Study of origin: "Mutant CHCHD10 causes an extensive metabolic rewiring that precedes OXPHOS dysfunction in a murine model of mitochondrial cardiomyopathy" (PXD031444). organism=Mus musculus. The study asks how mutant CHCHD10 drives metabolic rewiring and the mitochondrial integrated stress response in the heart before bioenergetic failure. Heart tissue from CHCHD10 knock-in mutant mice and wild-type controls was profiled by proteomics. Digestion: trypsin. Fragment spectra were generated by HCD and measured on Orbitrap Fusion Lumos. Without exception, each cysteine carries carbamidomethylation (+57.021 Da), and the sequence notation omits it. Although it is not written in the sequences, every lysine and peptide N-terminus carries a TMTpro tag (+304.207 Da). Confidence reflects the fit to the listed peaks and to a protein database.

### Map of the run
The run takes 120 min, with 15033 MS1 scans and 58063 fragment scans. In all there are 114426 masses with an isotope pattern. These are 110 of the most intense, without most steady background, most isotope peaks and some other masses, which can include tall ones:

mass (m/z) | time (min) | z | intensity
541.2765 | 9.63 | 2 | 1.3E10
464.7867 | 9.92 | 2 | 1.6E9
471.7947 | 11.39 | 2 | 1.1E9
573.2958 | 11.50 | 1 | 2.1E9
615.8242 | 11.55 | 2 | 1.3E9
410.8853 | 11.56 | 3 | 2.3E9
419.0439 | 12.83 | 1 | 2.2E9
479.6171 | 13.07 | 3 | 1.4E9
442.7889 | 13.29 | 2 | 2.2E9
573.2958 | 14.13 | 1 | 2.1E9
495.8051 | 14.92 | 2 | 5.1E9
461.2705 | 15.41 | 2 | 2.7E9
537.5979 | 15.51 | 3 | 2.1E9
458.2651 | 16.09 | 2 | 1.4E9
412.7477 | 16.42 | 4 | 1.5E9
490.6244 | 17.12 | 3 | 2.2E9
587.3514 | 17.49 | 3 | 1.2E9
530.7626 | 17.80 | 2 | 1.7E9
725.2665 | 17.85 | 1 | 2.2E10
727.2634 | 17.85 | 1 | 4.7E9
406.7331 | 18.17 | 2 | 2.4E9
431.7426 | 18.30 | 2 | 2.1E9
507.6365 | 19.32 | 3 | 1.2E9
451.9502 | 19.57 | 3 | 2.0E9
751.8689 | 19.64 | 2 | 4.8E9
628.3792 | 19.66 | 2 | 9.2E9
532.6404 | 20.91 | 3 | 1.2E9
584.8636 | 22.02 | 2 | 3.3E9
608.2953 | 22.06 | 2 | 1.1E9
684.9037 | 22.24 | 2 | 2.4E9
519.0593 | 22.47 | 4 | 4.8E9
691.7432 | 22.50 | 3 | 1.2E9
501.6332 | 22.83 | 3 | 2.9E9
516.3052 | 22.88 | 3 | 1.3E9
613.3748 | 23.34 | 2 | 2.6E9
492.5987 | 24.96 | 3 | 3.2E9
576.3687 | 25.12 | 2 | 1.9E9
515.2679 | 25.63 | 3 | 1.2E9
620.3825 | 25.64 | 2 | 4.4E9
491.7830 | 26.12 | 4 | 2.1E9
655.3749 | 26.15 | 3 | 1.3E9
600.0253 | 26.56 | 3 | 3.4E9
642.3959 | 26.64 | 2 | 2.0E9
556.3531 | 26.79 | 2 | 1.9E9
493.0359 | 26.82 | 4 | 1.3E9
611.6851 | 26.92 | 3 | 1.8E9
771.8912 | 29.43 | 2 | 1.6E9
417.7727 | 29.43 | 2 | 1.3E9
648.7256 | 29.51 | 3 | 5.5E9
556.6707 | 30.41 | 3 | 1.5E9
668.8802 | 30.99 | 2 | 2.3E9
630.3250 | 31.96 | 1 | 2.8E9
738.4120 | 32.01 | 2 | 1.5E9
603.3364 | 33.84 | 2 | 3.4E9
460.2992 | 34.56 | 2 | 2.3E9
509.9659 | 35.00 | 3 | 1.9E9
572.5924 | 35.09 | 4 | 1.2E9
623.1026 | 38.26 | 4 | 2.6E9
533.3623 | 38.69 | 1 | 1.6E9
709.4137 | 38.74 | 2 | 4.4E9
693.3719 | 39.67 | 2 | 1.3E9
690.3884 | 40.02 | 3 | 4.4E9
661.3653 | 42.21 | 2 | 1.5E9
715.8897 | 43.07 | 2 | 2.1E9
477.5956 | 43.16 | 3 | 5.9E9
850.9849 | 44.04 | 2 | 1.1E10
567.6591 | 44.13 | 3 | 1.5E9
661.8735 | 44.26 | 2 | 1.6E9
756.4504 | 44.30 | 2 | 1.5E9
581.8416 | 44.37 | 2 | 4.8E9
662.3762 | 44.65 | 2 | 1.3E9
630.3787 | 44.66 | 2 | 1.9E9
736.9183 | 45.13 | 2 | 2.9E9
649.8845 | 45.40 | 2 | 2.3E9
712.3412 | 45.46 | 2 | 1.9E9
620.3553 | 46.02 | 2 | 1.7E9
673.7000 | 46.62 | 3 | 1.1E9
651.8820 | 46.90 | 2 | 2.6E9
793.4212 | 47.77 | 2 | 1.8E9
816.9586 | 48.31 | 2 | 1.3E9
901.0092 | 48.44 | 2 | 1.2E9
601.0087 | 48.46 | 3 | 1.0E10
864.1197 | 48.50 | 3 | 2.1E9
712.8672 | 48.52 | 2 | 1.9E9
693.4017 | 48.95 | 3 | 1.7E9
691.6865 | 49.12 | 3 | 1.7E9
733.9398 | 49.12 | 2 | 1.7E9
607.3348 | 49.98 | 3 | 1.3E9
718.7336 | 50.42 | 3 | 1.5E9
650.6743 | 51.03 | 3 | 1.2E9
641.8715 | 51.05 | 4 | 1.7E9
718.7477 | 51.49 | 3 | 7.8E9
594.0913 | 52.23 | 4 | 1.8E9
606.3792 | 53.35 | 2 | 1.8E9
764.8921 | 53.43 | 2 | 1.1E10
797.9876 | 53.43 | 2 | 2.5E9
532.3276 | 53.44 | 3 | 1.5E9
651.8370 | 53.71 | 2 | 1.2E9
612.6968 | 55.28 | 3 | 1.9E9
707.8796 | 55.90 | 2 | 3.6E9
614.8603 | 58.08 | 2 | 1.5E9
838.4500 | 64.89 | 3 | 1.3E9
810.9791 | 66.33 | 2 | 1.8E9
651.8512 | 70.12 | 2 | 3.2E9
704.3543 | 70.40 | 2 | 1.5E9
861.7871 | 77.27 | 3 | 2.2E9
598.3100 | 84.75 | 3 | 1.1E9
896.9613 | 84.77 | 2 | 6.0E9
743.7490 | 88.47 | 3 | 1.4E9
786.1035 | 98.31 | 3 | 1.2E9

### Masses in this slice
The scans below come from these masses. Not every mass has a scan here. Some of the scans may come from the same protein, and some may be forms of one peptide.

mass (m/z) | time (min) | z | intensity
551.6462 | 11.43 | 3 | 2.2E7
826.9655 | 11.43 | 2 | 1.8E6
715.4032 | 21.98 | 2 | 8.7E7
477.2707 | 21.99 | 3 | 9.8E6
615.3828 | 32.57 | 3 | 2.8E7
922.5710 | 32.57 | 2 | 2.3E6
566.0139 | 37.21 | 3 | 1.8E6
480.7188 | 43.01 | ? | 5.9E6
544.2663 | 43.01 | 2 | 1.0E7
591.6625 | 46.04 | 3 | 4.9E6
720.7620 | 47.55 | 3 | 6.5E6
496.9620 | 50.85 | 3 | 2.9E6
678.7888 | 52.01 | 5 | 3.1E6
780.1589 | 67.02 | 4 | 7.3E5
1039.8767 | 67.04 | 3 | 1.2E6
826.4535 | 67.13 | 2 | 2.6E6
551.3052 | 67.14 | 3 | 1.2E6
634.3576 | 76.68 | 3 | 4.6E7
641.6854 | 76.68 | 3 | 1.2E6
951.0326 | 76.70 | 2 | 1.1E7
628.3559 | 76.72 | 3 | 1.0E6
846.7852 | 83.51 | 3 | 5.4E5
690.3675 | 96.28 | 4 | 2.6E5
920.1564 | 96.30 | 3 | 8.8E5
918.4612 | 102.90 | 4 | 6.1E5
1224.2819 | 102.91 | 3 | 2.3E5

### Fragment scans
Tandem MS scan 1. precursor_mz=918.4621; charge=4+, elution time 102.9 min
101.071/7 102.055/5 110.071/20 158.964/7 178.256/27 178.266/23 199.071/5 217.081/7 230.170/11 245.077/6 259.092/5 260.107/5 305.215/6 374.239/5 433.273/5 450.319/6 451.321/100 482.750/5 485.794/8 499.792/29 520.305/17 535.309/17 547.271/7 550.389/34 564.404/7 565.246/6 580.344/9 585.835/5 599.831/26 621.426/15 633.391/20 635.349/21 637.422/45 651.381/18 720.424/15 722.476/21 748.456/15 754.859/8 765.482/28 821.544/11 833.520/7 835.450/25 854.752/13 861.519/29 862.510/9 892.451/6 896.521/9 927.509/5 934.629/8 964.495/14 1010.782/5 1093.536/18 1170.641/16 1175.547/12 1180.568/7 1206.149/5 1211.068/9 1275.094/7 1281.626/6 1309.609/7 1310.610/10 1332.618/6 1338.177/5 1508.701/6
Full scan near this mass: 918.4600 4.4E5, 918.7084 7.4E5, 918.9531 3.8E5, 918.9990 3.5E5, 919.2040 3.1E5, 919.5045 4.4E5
Ions assigned: 101.071 immonium Q | 102.055 immonium E | 110.071 immonium H | 199.071 int. ES-H2O | 217.081 int. ES | 245.077 int. DE | 259.092 int. EE | 260.107 int. MQ | 305.215 intact tag | 374.239 y4-H2O(2+) | 451.321 y1 | 520.305 b2 | 550.389 y2 | 633.391 b3 | 637.422 y3 | 720.424 b4 | 748.456 y4-NH3 | 765.482 y4 | 835.450 b5 | 896.521 y5 | 964.495 b6 | 1093.536 b7 | 1180.568 b8 | 1309.609 b9 | 1310.610 b9 iso1 | 1508.701 b11
Assignment: TNISDEESEQATEM[Oxidation]LVHNAQNLMQSVK (highly likely)
From: Vinculin (Vcl, Q64727)

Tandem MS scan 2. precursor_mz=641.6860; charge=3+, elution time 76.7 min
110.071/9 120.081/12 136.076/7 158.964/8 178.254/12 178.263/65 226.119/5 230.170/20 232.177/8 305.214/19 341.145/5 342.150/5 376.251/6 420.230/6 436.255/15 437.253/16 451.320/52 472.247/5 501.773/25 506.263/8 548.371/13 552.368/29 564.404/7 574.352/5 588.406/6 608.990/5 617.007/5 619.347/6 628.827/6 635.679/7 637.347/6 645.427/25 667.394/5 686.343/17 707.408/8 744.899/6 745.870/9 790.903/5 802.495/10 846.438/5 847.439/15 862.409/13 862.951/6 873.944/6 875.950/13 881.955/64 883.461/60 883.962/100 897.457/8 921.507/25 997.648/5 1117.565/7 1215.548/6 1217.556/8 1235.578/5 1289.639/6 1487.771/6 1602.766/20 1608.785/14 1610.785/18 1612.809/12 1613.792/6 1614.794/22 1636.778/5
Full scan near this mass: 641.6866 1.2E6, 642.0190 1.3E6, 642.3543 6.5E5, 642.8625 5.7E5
Ions assigned: 305.214 intact tag | 436.255 b1 | 451.320 y1 | 501.773 y6(2+) | 552.368 y2 | 635.679 prec-H2O(3+) | 667.394 y3 | 707.408 b4 | 921.507 b6 | 1117.565 y7
Assignment: MTGLVDEAIDTK, carrying a sodium ion in place of a proton (+21.982 Da) at an undetermined site (highly likely)
From: Vinculin (Vcl, Q64727)

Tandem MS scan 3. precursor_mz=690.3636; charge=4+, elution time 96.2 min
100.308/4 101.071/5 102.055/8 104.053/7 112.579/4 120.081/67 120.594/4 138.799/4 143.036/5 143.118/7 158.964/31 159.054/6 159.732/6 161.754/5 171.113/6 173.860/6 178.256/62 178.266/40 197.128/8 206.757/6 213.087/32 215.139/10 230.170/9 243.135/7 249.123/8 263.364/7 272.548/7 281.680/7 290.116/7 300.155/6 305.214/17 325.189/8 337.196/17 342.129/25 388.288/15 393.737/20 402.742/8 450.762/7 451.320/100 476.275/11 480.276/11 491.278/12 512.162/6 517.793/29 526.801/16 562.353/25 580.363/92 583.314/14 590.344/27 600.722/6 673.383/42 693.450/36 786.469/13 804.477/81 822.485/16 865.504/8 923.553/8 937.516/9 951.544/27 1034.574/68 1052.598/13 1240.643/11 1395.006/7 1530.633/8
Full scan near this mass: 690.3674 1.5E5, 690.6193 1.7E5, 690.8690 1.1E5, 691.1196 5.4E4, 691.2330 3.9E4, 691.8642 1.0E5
Ions assigned: 102.055 immonium E | 104.053 immonium M | 120.081 immonium F | 143.118 int. GI-CO | 171.113 int. GI | 197.128 int. TI-H2O | 213.087 int. PD | 215.139 int. TI | 243.135 int. IE | 249.123 int. FT | 281.680 y2-H2O(2+) | 290.116 int. TMG | 300.155 int. GIE | 305.214 intact tag | 342.129 int. PDE | 402.742 y4-H2O(2+) | 451.320 y1 | 491.278 b2 | 517.793 y6(2+) | 562.353 a3 | 580.363 y2 | 590.344 b3 | 673.383 b4-H2O | 693.450 y3 | 786.469 b5-H2O | 804.477 b5 | 822.485 y4 | 923.553 a6 | 937.516 y5 | 951.544 b6 | 1034.574 y6 | 1052.598 b7 | 1240.643 b9
Assignment: EGVTIFTMGIEGANPDELEK (highly likely)
From: Collagen alpha-6(VI) chain (Col6a6, Q8C6K9)

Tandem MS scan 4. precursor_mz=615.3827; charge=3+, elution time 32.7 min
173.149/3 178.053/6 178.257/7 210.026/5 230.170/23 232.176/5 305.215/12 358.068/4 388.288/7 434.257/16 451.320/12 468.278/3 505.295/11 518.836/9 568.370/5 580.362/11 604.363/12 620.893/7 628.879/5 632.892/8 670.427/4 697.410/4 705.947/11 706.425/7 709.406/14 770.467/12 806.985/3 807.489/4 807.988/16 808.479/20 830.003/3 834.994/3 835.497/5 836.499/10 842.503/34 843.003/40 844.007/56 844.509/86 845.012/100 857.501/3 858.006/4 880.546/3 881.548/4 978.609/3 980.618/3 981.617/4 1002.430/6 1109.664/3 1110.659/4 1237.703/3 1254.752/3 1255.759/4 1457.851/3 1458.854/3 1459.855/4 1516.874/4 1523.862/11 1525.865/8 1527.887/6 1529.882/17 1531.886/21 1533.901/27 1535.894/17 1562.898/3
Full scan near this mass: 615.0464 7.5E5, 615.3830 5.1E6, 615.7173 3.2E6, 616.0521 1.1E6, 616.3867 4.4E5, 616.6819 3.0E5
Ions assigned: 305.215 intact tag | 434.257 b1 | 451.320 y1 | 505.295 b2 | 518.836 b4(2+) | 568.370 b5(2+) | 580.362 y2 | 604.363 b3 | 620.893 y5(2+) | 632.892 b6(2+) | 670.427 y6(2+) | 697.410 b7(2+) | 705.947 y7(2+) | 709.406 y3 | 808.479 y4
Assignment: EAVKVEEK (almost certain)
From: Protein 4.1 (Epb41, P48193)

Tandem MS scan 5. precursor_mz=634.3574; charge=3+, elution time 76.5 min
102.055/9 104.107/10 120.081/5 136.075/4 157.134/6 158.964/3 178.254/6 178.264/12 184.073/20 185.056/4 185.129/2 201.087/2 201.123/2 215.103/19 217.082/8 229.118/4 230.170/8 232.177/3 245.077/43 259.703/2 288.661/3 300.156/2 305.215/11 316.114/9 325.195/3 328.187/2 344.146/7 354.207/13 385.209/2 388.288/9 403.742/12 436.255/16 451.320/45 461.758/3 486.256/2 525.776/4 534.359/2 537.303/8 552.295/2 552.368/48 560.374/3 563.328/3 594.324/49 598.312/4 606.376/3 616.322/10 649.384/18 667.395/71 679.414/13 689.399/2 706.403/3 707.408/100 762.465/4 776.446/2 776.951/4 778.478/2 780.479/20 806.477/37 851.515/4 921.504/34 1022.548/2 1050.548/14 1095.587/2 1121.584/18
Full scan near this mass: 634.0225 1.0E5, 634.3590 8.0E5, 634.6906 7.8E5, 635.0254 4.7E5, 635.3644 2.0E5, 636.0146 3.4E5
Relative to scan 2, this peptide measures about 21.99 Da lighter. Recurring here: scan 2's b1, b4, b6, y1, y2 and y3. Moved by the same mass: scan 2's y7 to 1095.587.
Ions assigned: 102.055 immonium E | 157.134 int. AI-CO | 185.129 int. AI | 201.087 int. EA | 201.123 int. ID-CO | 215.103 int. VD | 217.082 int. DT | 229.118 int. ID | 245.077 int. DE | 300.156 int. AID | 305.215 intact tag | 316.114 int. DEA | 325.195 y3-H2O(2+) | 328.187 int. LVD | 344.146 int. VDE | 385.209 int. GLVD | 436.255 b1 | 451.320 y1 | 534.359 y2-H2O | 537.303 b2 | 552.368 y2 | 594.324 b3 | 649.384 y3-H2O | 667.395 y3 | 679.414 a4 | 689.399 b4-H2O | 707.408 b4 | 762.465 y4-H2O | 778.478 a5 | 780.479 y4 | 806.477 b5 | 851.515 y5 | 921.504 b6 | 1022.548 a7 | 1050.548 b7 | 1095.587 y7 | 1121.584 b8
Assignment: MTGLVDEAIDTK (almost certain)
From: Vinculin (Vcl, Q64727)

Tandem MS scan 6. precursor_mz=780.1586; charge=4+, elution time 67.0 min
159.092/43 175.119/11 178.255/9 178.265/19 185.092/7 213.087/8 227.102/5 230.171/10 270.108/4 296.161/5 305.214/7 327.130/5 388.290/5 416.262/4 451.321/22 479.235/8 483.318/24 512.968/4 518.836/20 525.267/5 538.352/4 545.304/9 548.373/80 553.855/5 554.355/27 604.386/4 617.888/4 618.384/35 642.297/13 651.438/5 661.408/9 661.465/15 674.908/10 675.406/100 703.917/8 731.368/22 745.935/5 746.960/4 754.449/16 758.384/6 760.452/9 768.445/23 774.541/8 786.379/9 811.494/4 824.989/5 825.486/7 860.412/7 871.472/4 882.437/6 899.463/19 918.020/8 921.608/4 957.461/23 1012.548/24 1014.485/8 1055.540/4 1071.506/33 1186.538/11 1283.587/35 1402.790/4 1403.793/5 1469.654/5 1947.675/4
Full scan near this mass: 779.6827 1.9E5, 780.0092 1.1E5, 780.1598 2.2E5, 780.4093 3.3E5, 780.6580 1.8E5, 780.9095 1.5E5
Ions assigned: 159.092 immonium W | 175.119 y1 | 185.092 int. DP-CO | 213.087 int. DP | 227.102 int. PE | 270.108 int. PN[Deamidated]G | 305.214 intact tag | 327.130 int. PN[Deamidated]GG | 416.262 y3 | 479.235 y8(2+) | 483.318 b3(2+) | 518.836 b4(2+) | 545.304 y4 | 554.355 b5(2+) | 618.384 b6(2+) | 642.297 y12(2+) | 675.406 b7(2+) | 731.368 y6 | 768.445 b8(2+) | 824.989 b9(2+) | 825.486 b9(2+) iso1 | 860.412 y7 | 918.020 b11(2+) | 957.461 y8 | 1014.485 y9 | 1071.506 y10 | 1186.538 y11 | 1283.587 y12 | 1469.654 y14
Assignment: KIDAAQNWLADPN[Deamidated]GGPEGEEQIR (almost certain)
From: Vinculin (Vcl, Q64727)

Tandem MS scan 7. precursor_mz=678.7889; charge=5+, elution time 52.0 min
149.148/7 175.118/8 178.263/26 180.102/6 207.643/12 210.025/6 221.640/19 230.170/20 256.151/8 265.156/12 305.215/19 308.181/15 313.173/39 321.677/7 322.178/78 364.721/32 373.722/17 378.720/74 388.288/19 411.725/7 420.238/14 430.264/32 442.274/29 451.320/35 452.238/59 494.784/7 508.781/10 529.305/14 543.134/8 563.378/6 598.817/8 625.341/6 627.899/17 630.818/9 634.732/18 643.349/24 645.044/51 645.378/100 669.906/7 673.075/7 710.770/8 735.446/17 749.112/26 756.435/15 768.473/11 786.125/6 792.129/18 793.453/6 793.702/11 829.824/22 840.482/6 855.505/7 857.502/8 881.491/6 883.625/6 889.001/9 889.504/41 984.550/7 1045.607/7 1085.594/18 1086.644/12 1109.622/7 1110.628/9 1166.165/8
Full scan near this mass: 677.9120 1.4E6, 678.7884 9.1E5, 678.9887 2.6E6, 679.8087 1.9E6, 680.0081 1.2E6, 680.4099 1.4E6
Ions assigned: 221.640 b1(2+) | 256.151 b2-H2O(2+) | 265.156 b2(2+) | 305.215 intact tag | 313.173 b3-H2O(2+) | 322.178 b3(2+) | 378.720 b4(2+) | 442.274 b1 | 451.320 y1 | 452.238 b5(2+) | 508.781 b6(2+) | 529.305 b2 | 563.378 y4(2+) | 625.341 b3-H2O | 627.899 y5(2+) | 630.818 b8(2+) | 634.732 y8(3+) | 643.349 b3 | 673.075 y9(3+) | 710.770 y10(3+) | 735.446 y7(2+) | 749.112 y11(3+) | 756.435 b4 | 792.129 y12(3+) | 829.824 y13(3+) | 883.625 y2
Assignment: HSNLM[Oxidation]LEDLDKSQEEIKK (almost certain)
From: Protein 4.1 (Epb41, P48193)
Probably co-isolated: EASM[Oxidation]VITESPAALQLR (3+, m/z 679.38): 175.118 y1 | 768.473 y7 | 855.505 y8 | 984.550 y9 | 1085.594 y10

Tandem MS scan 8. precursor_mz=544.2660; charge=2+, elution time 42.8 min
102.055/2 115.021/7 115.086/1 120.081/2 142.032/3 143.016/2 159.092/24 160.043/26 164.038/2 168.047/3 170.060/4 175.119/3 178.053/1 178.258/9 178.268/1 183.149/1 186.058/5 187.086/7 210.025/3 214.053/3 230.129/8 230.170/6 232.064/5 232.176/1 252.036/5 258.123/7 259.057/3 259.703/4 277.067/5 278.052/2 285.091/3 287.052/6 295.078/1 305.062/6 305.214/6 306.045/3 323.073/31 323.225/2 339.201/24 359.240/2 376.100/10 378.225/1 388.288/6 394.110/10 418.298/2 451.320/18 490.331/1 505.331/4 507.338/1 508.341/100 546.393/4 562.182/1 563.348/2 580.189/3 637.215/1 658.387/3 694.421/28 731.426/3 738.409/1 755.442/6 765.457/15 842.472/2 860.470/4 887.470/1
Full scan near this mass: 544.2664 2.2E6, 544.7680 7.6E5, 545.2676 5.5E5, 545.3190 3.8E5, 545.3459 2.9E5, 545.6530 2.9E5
Ions assigned: nothing assigned
Assignment: no confident match

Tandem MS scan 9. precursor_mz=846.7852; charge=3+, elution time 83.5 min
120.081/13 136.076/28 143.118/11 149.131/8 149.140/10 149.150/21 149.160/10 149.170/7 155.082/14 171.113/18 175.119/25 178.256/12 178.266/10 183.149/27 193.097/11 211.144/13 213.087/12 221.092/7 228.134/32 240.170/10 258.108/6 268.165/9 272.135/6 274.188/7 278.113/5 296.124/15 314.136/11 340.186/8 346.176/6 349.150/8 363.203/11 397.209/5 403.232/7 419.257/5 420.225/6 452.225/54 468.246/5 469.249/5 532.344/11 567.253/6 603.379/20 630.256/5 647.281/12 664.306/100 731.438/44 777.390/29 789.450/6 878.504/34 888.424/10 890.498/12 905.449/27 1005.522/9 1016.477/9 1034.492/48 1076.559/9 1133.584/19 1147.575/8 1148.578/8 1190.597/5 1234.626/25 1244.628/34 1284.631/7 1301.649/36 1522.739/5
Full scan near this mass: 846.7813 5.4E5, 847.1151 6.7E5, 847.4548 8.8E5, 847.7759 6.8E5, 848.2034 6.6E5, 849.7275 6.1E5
Ions assigned: 120.081 immonium F | 175.119 y1 | 274.188 y2 | 296.124 int. PDT-H2O | 314.136 int. PDT | 403.232 y3 | 419.257 b1 | 532.344 b2 | 603.379 b3 | 731.438 b4 | 789.450 y7 | 878.504 b5 | 890.498 y8 | 1005.522 y9 | 1076.559 y10 | 1133.584 y11 | 1234.626 y12
Assignment: NLAQFPDTITGADTSSLVEVR (almost certain)
From: Ephrin type-A receptor 4 (Epha4, Q03137)

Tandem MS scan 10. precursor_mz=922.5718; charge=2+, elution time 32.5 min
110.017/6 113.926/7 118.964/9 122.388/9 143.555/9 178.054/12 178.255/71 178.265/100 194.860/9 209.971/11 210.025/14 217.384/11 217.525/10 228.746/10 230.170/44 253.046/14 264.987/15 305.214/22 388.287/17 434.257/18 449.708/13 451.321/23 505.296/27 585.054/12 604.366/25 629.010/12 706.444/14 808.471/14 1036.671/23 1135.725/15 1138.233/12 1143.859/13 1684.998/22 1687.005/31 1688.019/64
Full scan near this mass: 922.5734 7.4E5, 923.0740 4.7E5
Same neutral mass as scan 4, in a different charge state and at about the same time. Recurring here: that scan's b1, b2, b3, y1 and y4.
Ions assigned: 305.214 intact tag | 434.257 b1 | 451.321 y1 | 505.296 b2 | 604.366 b3 | 808.471 y4 | 1036.671 b4 | 1135.725 b5
Assignment: EAVKVEEK (almost certain)
From: Protein 4.1 (Epb41, P48193)

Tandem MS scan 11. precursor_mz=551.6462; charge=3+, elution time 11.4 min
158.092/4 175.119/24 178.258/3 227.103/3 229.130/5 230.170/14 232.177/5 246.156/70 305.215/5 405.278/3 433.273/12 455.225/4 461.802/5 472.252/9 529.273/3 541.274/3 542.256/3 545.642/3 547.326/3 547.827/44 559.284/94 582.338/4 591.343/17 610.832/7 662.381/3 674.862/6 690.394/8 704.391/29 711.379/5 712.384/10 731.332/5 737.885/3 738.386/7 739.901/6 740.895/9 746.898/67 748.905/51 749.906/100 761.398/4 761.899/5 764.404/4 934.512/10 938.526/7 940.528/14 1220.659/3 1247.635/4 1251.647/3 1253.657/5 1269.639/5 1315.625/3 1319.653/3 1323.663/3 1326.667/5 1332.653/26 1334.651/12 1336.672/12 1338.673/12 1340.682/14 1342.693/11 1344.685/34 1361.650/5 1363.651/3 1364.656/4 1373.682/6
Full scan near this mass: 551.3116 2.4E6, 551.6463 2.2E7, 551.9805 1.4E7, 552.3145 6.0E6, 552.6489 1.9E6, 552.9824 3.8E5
Ions assigned: 158.092 y1-NH3 | 175.119 y1 | 227.103 int. PE | 229.130 y2-NH3 | 246.156 y2 | 305.215 intact tag | 405.278 a1 | 433.273 b1 | 455.225 y4-NH3 | 461.802 b3(2+) | 472.252 y4 | 541.274 y5-H2O | 542.256 y5-NH3 | 545.642 prec-H2O(3+) | 547.827 b5(2+) | 559.284 y5 | 582.338 b6-H2O(2+) | 591.343 b6(2+) | 610.832 y9(2+) | 662.381 int. GKGD | 704.391 b8(2+) | 731.332 y7 | 1220.659 y9
Assignment: QGKGDSPEAR (almost certain)
From: Vinculin (Vcl, Q64727)

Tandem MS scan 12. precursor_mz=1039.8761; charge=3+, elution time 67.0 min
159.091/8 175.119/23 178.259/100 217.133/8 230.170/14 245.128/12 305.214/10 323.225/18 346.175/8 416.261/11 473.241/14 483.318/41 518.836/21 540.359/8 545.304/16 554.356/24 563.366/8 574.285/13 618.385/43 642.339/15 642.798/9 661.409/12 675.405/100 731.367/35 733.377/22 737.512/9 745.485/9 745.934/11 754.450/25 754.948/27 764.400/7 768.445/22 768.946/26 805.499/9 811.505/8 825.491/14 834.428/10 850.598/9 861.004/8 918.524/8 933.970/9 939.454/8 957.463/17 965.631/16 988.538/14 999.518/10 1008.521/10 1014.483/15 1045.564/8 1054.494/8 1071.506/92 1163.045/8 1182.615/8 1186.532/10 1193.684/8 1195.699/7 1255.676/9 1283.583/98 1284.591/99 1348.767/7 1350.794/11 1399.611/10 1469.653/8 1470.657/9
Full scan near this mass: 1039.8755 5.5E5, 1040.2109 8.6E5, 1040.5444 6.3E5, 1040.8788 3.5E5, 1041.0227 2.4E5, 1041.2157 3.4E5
The same neutral mass as scan 6, at another charge and at about the same time. Shared peaks include that scan's y4, y6, y8, y9, y10, y11, y12 and y14.
Ions assigned: 159.091 immonium W | 175.119 y1 | 305.214 intact tag | 416.261 y3 | 483.318 b3(2+) | 518.836 b4(2+) | 545.304 y4 | 554.356 b5(2+) | 618.385 b6(2+) | 675.405 b7(2+) | 731.367 y6 | 737.512 b1 | 768.445 b8(2+) | 768.946 b8(2+) iso1 | 850.598 b2 | 939.454 y8-H2O | 957.463 y8 | 965.631 b3 | 1014.483 y9 | 1071.506 y10 | 1186.532 y11 | 1283.583 y12 | 1284.591 y12 iso1 | 1469.653 y14 | 1470.657 y14 iso1
Assignment: KIDAAQNWLADPN[Deamidated]GGPEGEEQIR (almost certain)
From: Vinculin (Vcl, Q64727)

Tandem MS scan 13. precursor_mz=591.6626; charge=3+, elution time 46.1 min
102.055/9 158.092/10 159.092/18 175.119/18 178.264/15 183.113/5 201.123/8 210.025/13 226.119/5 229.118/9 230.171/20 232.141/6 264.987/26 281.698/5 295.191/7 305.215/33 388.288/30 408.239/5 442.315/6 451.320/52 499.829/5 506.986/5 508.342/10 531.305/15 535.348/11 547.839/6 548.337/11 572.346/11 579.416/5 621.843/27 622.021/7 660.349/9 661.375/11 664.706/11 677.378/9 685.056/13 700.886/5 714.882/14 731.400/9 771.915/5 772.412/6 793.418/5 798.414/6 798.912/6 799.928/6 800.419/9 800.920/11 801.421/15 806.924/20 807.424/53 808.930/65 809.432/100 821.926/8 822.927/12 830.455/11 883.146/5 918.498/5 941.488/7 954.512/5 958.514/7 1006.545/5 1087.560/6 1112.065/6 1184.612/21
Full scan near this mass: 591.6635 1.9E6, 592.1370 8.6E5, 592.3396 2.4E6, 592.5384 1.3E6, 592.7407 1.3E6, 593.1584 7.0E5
Ions assigned: 102.055 immonium E | 158.092 y1-NH3 | 159.092 immonium W | 175.119 y1 | 232.141 y2 | 295.191 b2(2+) | 305.215 intact tag | 408.239 b4(2+) | 531.305 y4 | 572.346 b2-NH3 | 621.843 b8(2+) | 660.349 y5 | 714.882 b9(2+) | 830.455 y7 | 941.488 y8-NH3 | 958.514 y8 | 1087.560 y9 | 1184.612 y10
Assignment: QRPEQGLEWIGR (almost certain)
From: VDJ complex (A0NA69)

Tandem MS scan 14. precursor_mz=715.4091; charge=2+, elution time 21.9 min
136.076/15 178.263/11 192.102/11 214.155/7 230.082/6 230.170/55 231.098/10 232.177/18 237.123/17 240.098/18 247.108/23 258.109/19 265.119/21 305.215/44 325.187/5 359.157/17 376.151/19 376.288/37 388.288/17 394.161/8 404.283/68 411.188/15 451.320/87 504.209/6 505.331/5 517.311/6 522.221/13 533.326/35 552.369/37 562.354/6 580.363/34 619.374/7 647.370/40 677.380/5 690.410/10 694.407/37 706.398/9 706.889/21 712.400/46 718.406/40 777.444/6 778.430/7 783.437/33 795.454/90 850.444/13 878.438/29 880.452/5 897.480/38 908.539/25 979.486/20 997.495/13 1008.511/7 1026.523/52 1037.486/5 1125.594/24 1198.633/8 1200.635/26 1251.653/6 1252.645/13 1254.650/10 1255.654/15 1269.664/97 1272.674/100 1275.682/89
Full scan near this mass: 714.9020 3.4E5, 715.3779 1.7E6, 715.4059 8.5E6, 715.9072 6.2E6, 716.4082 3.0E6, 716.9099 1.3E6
Ions assigned: 305.215 intact tag | 376.288 a1 | 404.283 b1 | 451.320 y1 | 505.331 a2 | 533.326 b2 | 552.369 y2 | 619.374 a3 | 647.370 b3 | 690.410 a4 | 706.398 prec-H2O(2+) | 706.889 prec-NH3(2+) | 712.400 y3 | 718.406 b4 | 783.437 y4 | 850.444 a5 | 878.438 b5 | 880.452 y5-NH3 | 897.480 y5 | 979.486 b6 | 1008.511 y6-H2O | 1026.523 y6
Assignment: VENACTK (highly likely)
From: Vinculin (Vcl, Q64727)

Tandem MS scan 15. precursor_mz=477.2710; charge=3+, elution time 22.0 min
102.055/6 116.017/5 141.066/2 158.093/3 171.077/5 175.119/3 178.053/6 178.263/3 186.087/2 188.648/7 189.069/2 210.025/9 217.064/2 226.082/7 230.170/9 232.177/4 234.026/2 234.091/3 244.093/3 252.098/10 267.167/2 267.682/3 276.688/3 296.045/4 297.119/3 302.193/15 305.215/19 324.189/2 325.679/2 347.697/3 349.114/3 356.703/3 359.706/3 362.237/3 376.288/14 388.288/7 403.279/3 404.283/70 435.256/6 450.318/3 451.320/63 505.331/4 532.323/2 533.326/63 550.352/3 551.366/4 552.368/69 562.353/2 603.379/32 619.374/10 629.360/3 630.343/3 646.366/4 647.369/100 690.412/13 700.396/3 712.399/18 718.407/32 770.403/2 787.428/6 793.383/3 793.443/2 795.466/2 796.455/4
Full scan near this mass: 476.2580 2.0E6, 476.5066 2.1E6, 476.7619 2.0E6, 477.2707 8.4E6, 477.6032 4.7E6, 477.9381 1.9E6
Same neutral mass as scan 14, in a different charge state and at about the same time. Shared peaks include scan 14's b1, b2, b3, b4, y1, y2 and y3.
Ions assigned: 102.055 immonium E | 158.093 int. NA-CO | 186.087 int. NA | 226.082 int. EN-H2O | 244.093 int. EN | 267.682 y2-H2O(2+) | 276.688 y2(2+) | 305.215 intact tag | 347.697 y3-H2O(2+) | 356.703 y3(2+) | 376.288 a1 | 404.283 b1 | 451.320 y1 | 505.331 a2 | 533.326 b2 | 552.368 y2 | 619.374 a3 | 629.360 b3-H2O | 630.343 b3-NH3 | 647.369 b3 | 690.412 a4 | 700.396 b4-H2O | 712.399 y3 | 718.407 b4
Assignment: VENACTK (almost certain)
From: Vinculin (Vcl, Q64727)

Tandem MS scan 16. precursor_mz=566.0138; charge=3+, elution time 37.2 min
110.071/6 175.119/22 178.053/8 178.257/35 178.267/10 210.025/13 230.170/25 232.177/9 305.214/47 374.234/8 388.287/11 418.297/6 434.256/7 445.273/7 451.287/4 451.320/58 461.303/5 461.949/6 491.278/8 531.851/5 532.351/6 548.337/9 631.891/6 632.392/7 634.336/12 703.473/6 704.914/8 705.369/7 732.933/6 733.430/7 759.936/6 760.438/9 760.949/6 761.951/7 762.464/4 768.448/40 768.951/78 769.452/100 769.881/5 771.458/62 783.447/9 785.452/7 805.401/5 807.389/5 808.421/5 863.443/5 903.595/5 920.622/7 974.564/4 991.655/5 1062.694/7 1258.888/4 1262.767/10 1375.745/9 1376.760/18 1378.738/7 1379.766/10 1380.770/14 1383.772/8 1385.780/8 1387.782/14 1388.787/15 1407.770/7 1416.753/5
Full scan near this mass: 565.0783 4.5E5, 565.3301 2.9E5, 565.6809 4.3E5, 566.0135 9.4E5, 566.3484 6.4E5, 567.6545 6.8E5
Ions assigned: 175.119 y1 | 305.214 intact tag | 434.256 b1 | 531.851 y7(2+) | 532.351 y7(2+) iso1 | 631.891 y9(2+) | 632.392 y9(2+) iso1 | 634.336 b3 | 703.473 y3-NH3 | 704.914 b8(2+) | 705.369 b4 | 863.443 b6 | 903.595 y5-NH3 | 920.622 y5 | 991.655 y6 | 1062.694 y7 | 1262.767 y9
Assignment: EAEAASIKIR (highly likely)
From: Vinculin (Vcl, Q64727)

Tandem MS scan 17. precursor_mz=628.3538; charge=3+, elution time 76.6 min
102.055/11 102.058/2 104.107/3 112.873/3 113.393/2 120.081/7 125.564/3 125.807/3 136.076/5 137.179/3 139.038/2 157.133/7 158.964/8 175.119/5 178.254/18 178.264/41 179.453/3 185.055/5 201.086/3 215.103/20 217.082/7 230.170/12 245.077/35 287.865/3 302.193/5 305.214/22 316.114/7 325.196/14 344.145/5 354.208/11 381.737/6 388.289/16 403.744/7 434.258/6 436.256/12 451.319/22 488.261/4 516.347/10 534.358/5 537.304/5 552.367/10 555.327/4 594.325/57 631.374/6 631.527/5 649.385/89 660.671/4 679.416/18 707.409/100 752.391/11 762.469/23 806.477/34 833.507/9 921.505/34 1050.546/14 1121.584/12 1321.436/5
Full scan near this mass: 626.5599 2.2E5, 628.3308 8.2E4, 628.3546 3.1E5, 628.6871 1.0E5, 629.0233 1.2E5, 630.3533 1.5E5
Relative to scan 5, this peptide measures about 18.01 Da lighter. The peaks in common include that scan's b3, b4, b5, b6, b7, b8, y1 and y2. Shifted by that mass: that scan's y3 to 649.385, y4 to 762.469, y5 to 833.507.
Ions assigned: 102.055 immonium E | 201.086 int. EA | 215.103 int. VD | 217.082 int. DE-CO | 245.077 int. DE | 305.214 intact tag | 316.114 int. DEA | 325.196 y3(2+) | 344.145 int. VDE | 381.737 y4(2+) | 436.256 b1 | 451.319 y1 | 534.358 y2-H2O | 537.304 b2 | 552.367 y2 | 594.325 b3 | 631.374 y3-H2O | 649.385 y3 | 679.416 a4 | 707.409 b4 | 762.469 y4 | 806.477 b5 | 833.507 y5 | 921.505 b6 | 1050.546 b7 | 1121.584 b8
Assignment: MTGLVDEAID[Dehydrated]TK (about even); alternatively MTGLVDEAIDT[Dehydrated]K (less likely)
From: Vinculin (Vcl, Q64727)

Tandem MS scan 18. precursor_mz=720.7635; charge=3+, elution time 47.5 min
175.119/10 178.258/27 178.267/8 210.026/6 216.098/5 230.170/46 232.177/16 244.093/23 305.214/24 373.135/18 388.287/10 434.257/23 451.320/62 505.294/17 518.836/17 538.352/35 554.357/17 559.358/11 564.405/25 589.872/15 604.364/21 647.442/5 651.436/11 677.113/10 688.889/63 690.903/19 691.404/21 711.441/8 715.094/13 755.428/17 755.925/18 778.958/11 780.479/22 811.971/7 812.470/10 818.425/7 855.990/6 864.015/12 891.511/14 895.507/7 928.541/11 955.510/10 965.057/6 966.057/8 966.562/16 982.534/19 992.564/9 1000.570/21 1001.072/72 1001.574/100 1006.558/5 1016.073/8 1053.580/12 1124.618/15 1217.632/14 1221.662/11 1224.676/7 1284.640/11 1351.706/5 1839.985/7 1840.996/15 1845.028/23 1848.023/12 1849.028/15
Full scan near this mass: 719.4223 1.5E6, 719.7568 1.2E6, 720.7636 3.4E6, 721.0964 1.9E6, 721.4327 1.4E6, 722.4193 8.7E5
Ions assigned: 305.214 intact tag | 434.257 b1 | 451.320 y1 | 505.294 b2 | 518.836 b4(2+) | 538.352 y2 | 554.357 b5(2+) | 589.872 b6(2+) | 604.364 b3 | 651.436 y3 | 690.903 b8(2+) | 691.404 b8(2+) iso1 | 755.428 b9(2+) | 755.925 b9(2+) iso1 | 778.958 y9(2+) | 780.479 y4 | 811.971 b10(2+) | 812.470 b10(2+) iso1 | 864.015 y11(2+) | 895.507 y5 | 982.534 y6 | 1053.580 y7 | 1124.618 y8
Assignment: EAVKAASDELSK (almost certain)
From: Vinculin (Vcl, Q64727)

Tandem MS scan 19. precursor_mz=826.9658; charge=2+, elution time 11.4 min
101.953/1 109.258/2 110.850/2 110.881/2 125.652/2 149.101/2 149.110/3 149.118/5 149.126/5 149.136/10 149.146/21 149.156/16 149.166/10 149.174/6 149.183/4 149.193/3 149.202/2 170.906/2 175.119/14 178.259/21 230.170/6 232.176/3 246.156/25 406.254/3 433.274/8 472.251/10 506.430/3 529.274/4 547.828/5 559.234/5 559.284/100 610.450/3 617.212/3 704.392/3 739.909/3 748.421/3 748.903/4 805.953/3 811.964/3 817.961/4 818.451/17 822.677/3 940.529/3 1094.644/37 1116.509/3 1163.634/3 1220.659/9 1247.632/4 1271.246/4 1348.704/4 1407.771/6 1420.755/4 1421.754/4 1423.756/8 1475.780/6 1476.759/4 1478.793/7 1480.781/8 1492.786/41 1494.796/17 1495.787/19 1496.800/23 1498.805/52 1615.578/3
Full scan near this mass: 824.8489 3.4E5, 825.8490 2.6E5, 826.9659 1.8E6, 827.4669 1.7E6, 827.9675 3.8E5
Same neutral mass as scan 11, in a different charge state and at about the same time. The peaks in common include that scan's b1, b5(2+), b8(2+), y1, y2, y4, y5 and y9.
Ions assigned: 175.119 y1 | 246.156 y2 | 433.274 b1 | 472.251 y4 | 547.828 b5(2+) | 559.284 y5 | 704.392 b8(2+) | 739.909 b9(2+) | 817.961 prec-H2O(2+) | 818.451 prec-NH3(2+) | 1094.644 b5 | 1163.634 y8 | 1220.659 y9 | 1407.771 b8
Assignment: QGKGDSPEAR (almost certain)
From: Vinculin (Vcl, Q64727)

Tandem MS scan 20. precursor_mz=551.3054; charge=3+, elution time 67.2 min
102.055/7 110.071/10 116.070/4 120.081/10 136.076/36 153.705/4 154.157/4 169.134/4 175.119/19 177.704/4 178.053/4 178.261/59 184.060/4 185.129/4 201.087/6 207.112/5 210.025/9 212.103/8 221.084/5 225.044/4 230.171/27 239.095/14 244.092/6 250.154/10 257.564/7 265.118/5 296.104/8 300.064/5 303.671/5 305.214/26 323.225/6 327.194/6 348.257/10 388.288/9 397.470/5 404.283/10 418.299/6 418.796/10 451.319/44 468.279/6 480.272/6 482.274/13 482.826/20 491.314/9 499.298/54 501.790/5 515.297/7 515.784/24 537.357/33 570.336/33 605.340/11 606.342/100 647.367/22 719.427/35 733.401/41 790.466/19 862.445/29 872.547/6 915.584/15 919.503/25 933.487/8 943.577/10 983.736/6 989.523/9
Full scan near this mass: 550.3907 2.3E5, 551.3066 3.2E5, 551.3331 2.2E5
Ions assigned: 102.055 immonium E | 136.076 immonium Y | 175.119 y1 | 185.129 int. LA | 201.087 int. AE | 212.103 int. PN | 250.154 y4(2+) | 305.214 intact tag | 482.274 y4-NH3 | 491.314 b2 | 499.298 y4 | 570.336 y5 | 606.342 b3 | 719.427 b4 | 733.401 y6 | 790.466 b5 | 862.445 y7 | 919.503 b6 | 933.487 y8
Assignment: SVDLAEYAPNLR (almost certain)
From: Liprin-beta-1 (Ppfibp1, Q8C8U0) (or a close relative)

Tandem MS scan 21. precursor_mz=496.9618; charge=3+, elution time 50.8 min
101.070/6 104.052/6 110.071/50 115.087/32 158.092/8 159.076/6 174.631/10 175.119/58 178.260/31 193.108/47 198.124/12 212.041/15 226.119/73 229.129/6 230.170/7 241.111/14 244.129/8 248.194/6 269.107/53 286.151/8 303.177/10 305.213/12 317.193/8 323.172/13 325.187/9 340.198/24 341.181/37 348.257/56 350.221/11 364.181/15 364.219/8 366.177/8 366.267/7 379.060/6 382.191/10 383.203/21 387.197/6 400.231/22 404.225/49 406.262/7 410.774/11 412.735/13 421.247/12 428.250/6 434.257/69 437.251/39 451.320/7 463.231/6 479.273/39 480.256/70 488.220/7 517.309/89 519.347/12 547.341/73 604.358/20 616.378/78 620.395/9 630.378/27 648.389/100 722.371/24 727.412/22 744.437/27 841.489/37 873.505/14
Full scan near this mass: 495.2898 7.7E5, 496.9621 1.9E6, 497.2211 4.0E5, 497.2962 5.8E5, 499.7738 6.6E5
Ions assigned: 101.070 immonium Q | 158.092 y1-NH3 | 159.076 int. SA | 175.119 y1 | 198.124 int. PQ-CO | 226.119 int. PQ | 229.129 y2-NH3 | 305.213 intact tag | 317.193 y3 | 325.187 int. PQV | 387.197 y4-NH3 | 404.225 y4 | 406.262 a1 | 412.735 y8-NH3(2+) | 421.247 y8(2+) | 428.250 int. QVIS | 434.257 b1 | 517.309 y5 | 519.347 a2 | 547.341 b2 | 616.378 y6 | 620.395 a3 | 630.378 b3-H2O | 648.389 b3 | 727.412 y7-NH3 | 744.437 y7 | 841.489 y8 | 873.505 b5
Assignment: ELTPQVISAAR (almost certain)
From: Vinculin (Vcl, Q64727)

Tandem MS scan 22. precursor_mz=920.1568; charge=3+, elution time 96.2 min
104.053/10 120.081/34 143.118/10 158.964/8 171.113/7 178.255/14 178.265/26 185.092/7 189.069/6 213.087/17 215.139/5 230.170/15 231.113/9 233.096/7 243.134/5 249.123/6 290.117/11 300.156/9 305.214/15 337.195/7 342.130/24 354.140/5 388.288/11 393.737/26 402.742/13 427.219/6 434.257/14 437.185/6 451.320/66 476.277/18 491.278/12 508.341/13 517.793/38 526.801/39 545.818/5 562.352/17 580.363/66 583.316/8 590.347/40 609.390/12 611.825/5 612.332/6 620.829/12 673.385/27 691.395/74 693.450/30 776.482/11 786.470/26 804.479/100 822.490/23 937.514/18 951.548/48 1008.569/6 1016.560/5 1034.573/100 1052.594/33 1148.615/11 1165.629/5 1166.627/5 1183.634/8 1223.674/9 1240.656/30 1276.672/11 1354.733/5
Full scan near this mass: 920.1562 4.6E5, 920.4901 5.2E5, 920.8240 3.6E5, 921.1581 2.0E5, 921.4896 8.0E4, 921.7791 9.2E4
The same neutral mass as scan 3, in a different charge state and at about the same time. Recurring here: that scan's b9, y1, y2, y3, y4, y5, y6 and y6(2+).
Ions assigned: 104.053 immonium M | 120.081 immonium F | 143.118 int. GI-CO | 171.113 int. GI | 185.092 int. PD-CO | 189.069 int. MG | 213.087 int. PD | 215.139 int. TI | 231.113 int. FT-H2O | 233.096 int. TM | 243.134 int. IE | 249.123 int. FT | 290.117 int. TMG | 300.156 int. GIE | 305.214 intact tag | 342.130 int. PDE | 402.742 y4-H2O(2+) | 434.257 b1 | 437.185 int. FTMG | 451.320 y1 | 491.278 b2 | 517.793 y6(2+) | 562.352 a3 | 580.363 y2 | 590.347 b3 | 673.385 b4-H2O | 691.395 b4 | 693.450 y3 | 776.482 a5 | 786.470 b5-H2O | 804.479 b5 | 822.490 y4 | 937.514 y5 | 951.548 b6 | 1016.560 y6-H2O | 1034.573 y6 | 1052.594 b7 | 1148.615 y7 | 1165.629 b8-H2O | 1166.627 b8-H2O iso1 | 1183.634 b8 | 1240.656 b9 | 1276.672 y9
Assignment: EGVTIFTMGIEGANPDELEK (almost certain)
From: Collagen alpha-6(VI) chain (Col6a6, Q8C6K9)

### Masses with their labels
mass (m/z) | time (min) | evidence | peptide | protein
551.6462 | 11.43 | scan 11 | QGKGDSPEAR | Vcl
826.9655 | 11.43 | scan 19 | QGKGDSPEAR | Vcl
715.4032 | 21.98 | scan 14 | VENACTK | Vcl
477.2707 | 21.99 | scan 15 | VENACTK | Vcl
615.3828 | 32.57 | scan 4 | EAVKVEEK | Epb41
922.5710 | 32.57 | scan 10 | EAVKVEEK | Epb41
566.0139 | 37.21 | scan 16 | EAEAASIKIR | Vcl
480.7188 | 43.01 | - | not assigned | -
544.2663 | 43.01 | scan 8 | not assigned | -
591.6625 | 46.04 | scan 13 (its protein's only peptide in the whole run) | QRPEQGLEWIGR | VDJ complex (A0NA69) (rests on one peptide)
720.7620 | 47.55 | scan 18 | EAVKAASDELSK | Vcl
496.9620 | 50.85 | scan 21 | ELTPQVISAAR | Vcl
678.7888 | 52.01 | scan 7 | HSNLM[Oxidation]LEDLDKSQEEIKK | Epb41
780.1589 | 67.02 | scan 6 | KIDAAQNWLADPN[Deamidated]GGPEGEEQIR | Vcl
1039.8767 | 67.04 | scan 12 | KIDAAQNWLADPN[Deamidated]GGPEGEEQIR | Vcl
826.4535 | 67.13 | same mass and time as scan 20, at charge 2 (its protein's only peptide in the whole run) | SVDLAEYAPNLR | Ppfibp1 (or a close relative) (rests on one peptide)
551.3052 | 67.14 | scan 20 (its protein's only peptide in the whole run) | SVDLAEYAPNLR | Ppfibp1 (or a close relative) (rests on one peptide)
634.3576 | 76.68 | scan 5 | MTGLVDEAIDTK | Vcl
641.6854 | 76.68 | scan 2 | MTGLVDEAIDTK, carrying a sodium ion in place of a proton (+21.982 Da) at an undetermined site | Vcl
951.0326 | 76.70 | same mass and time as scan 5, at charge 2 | MTGLVDEAIDTK | Vcl
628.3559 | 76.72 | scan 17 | MTGLVDEAID[Dehydrated]TK (site uncertain) | Vcl
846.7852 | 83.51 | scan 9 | NLAQFPDTITGADTSSLVEVR | Epha4
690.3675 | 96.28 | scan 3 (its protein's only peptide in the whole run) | EGVTIFTMGIEGANPDELEK | Col6a6 (rests on one peptide)
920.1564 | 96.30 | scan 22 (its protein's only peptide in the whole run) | EGVTIFTMGIEGANPDELEK | Col6a6 (rests on one peptide)
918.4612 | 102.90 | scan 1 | TNISDEESEQATEM[Oxidation]LVHNAQNLMQSVK | Vcl
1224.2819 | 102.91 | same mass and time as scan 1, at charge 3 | TNISDEESEQATEM[Oxidation]LVHNAQNLMQSVK | Vcl

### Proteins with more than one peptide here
- Scans 1, 2, 5, 6, 11, 12, 14, 15, 16, 17, 18, 19 and 21: 8 peptides of Vinculin (Vcl, Q64727). These scans cover residues 81-87, 387-409, 451-460, 670-680, 709-720, 781-792, 1009-1035 and 1040-1049 of its 1066 residues.
- Scans 4, 7 and 10: 2 peptides of Protein 4.1 (Epb41, P48193). These scans cover residues 584-591 and 657-674 of its 858 residues.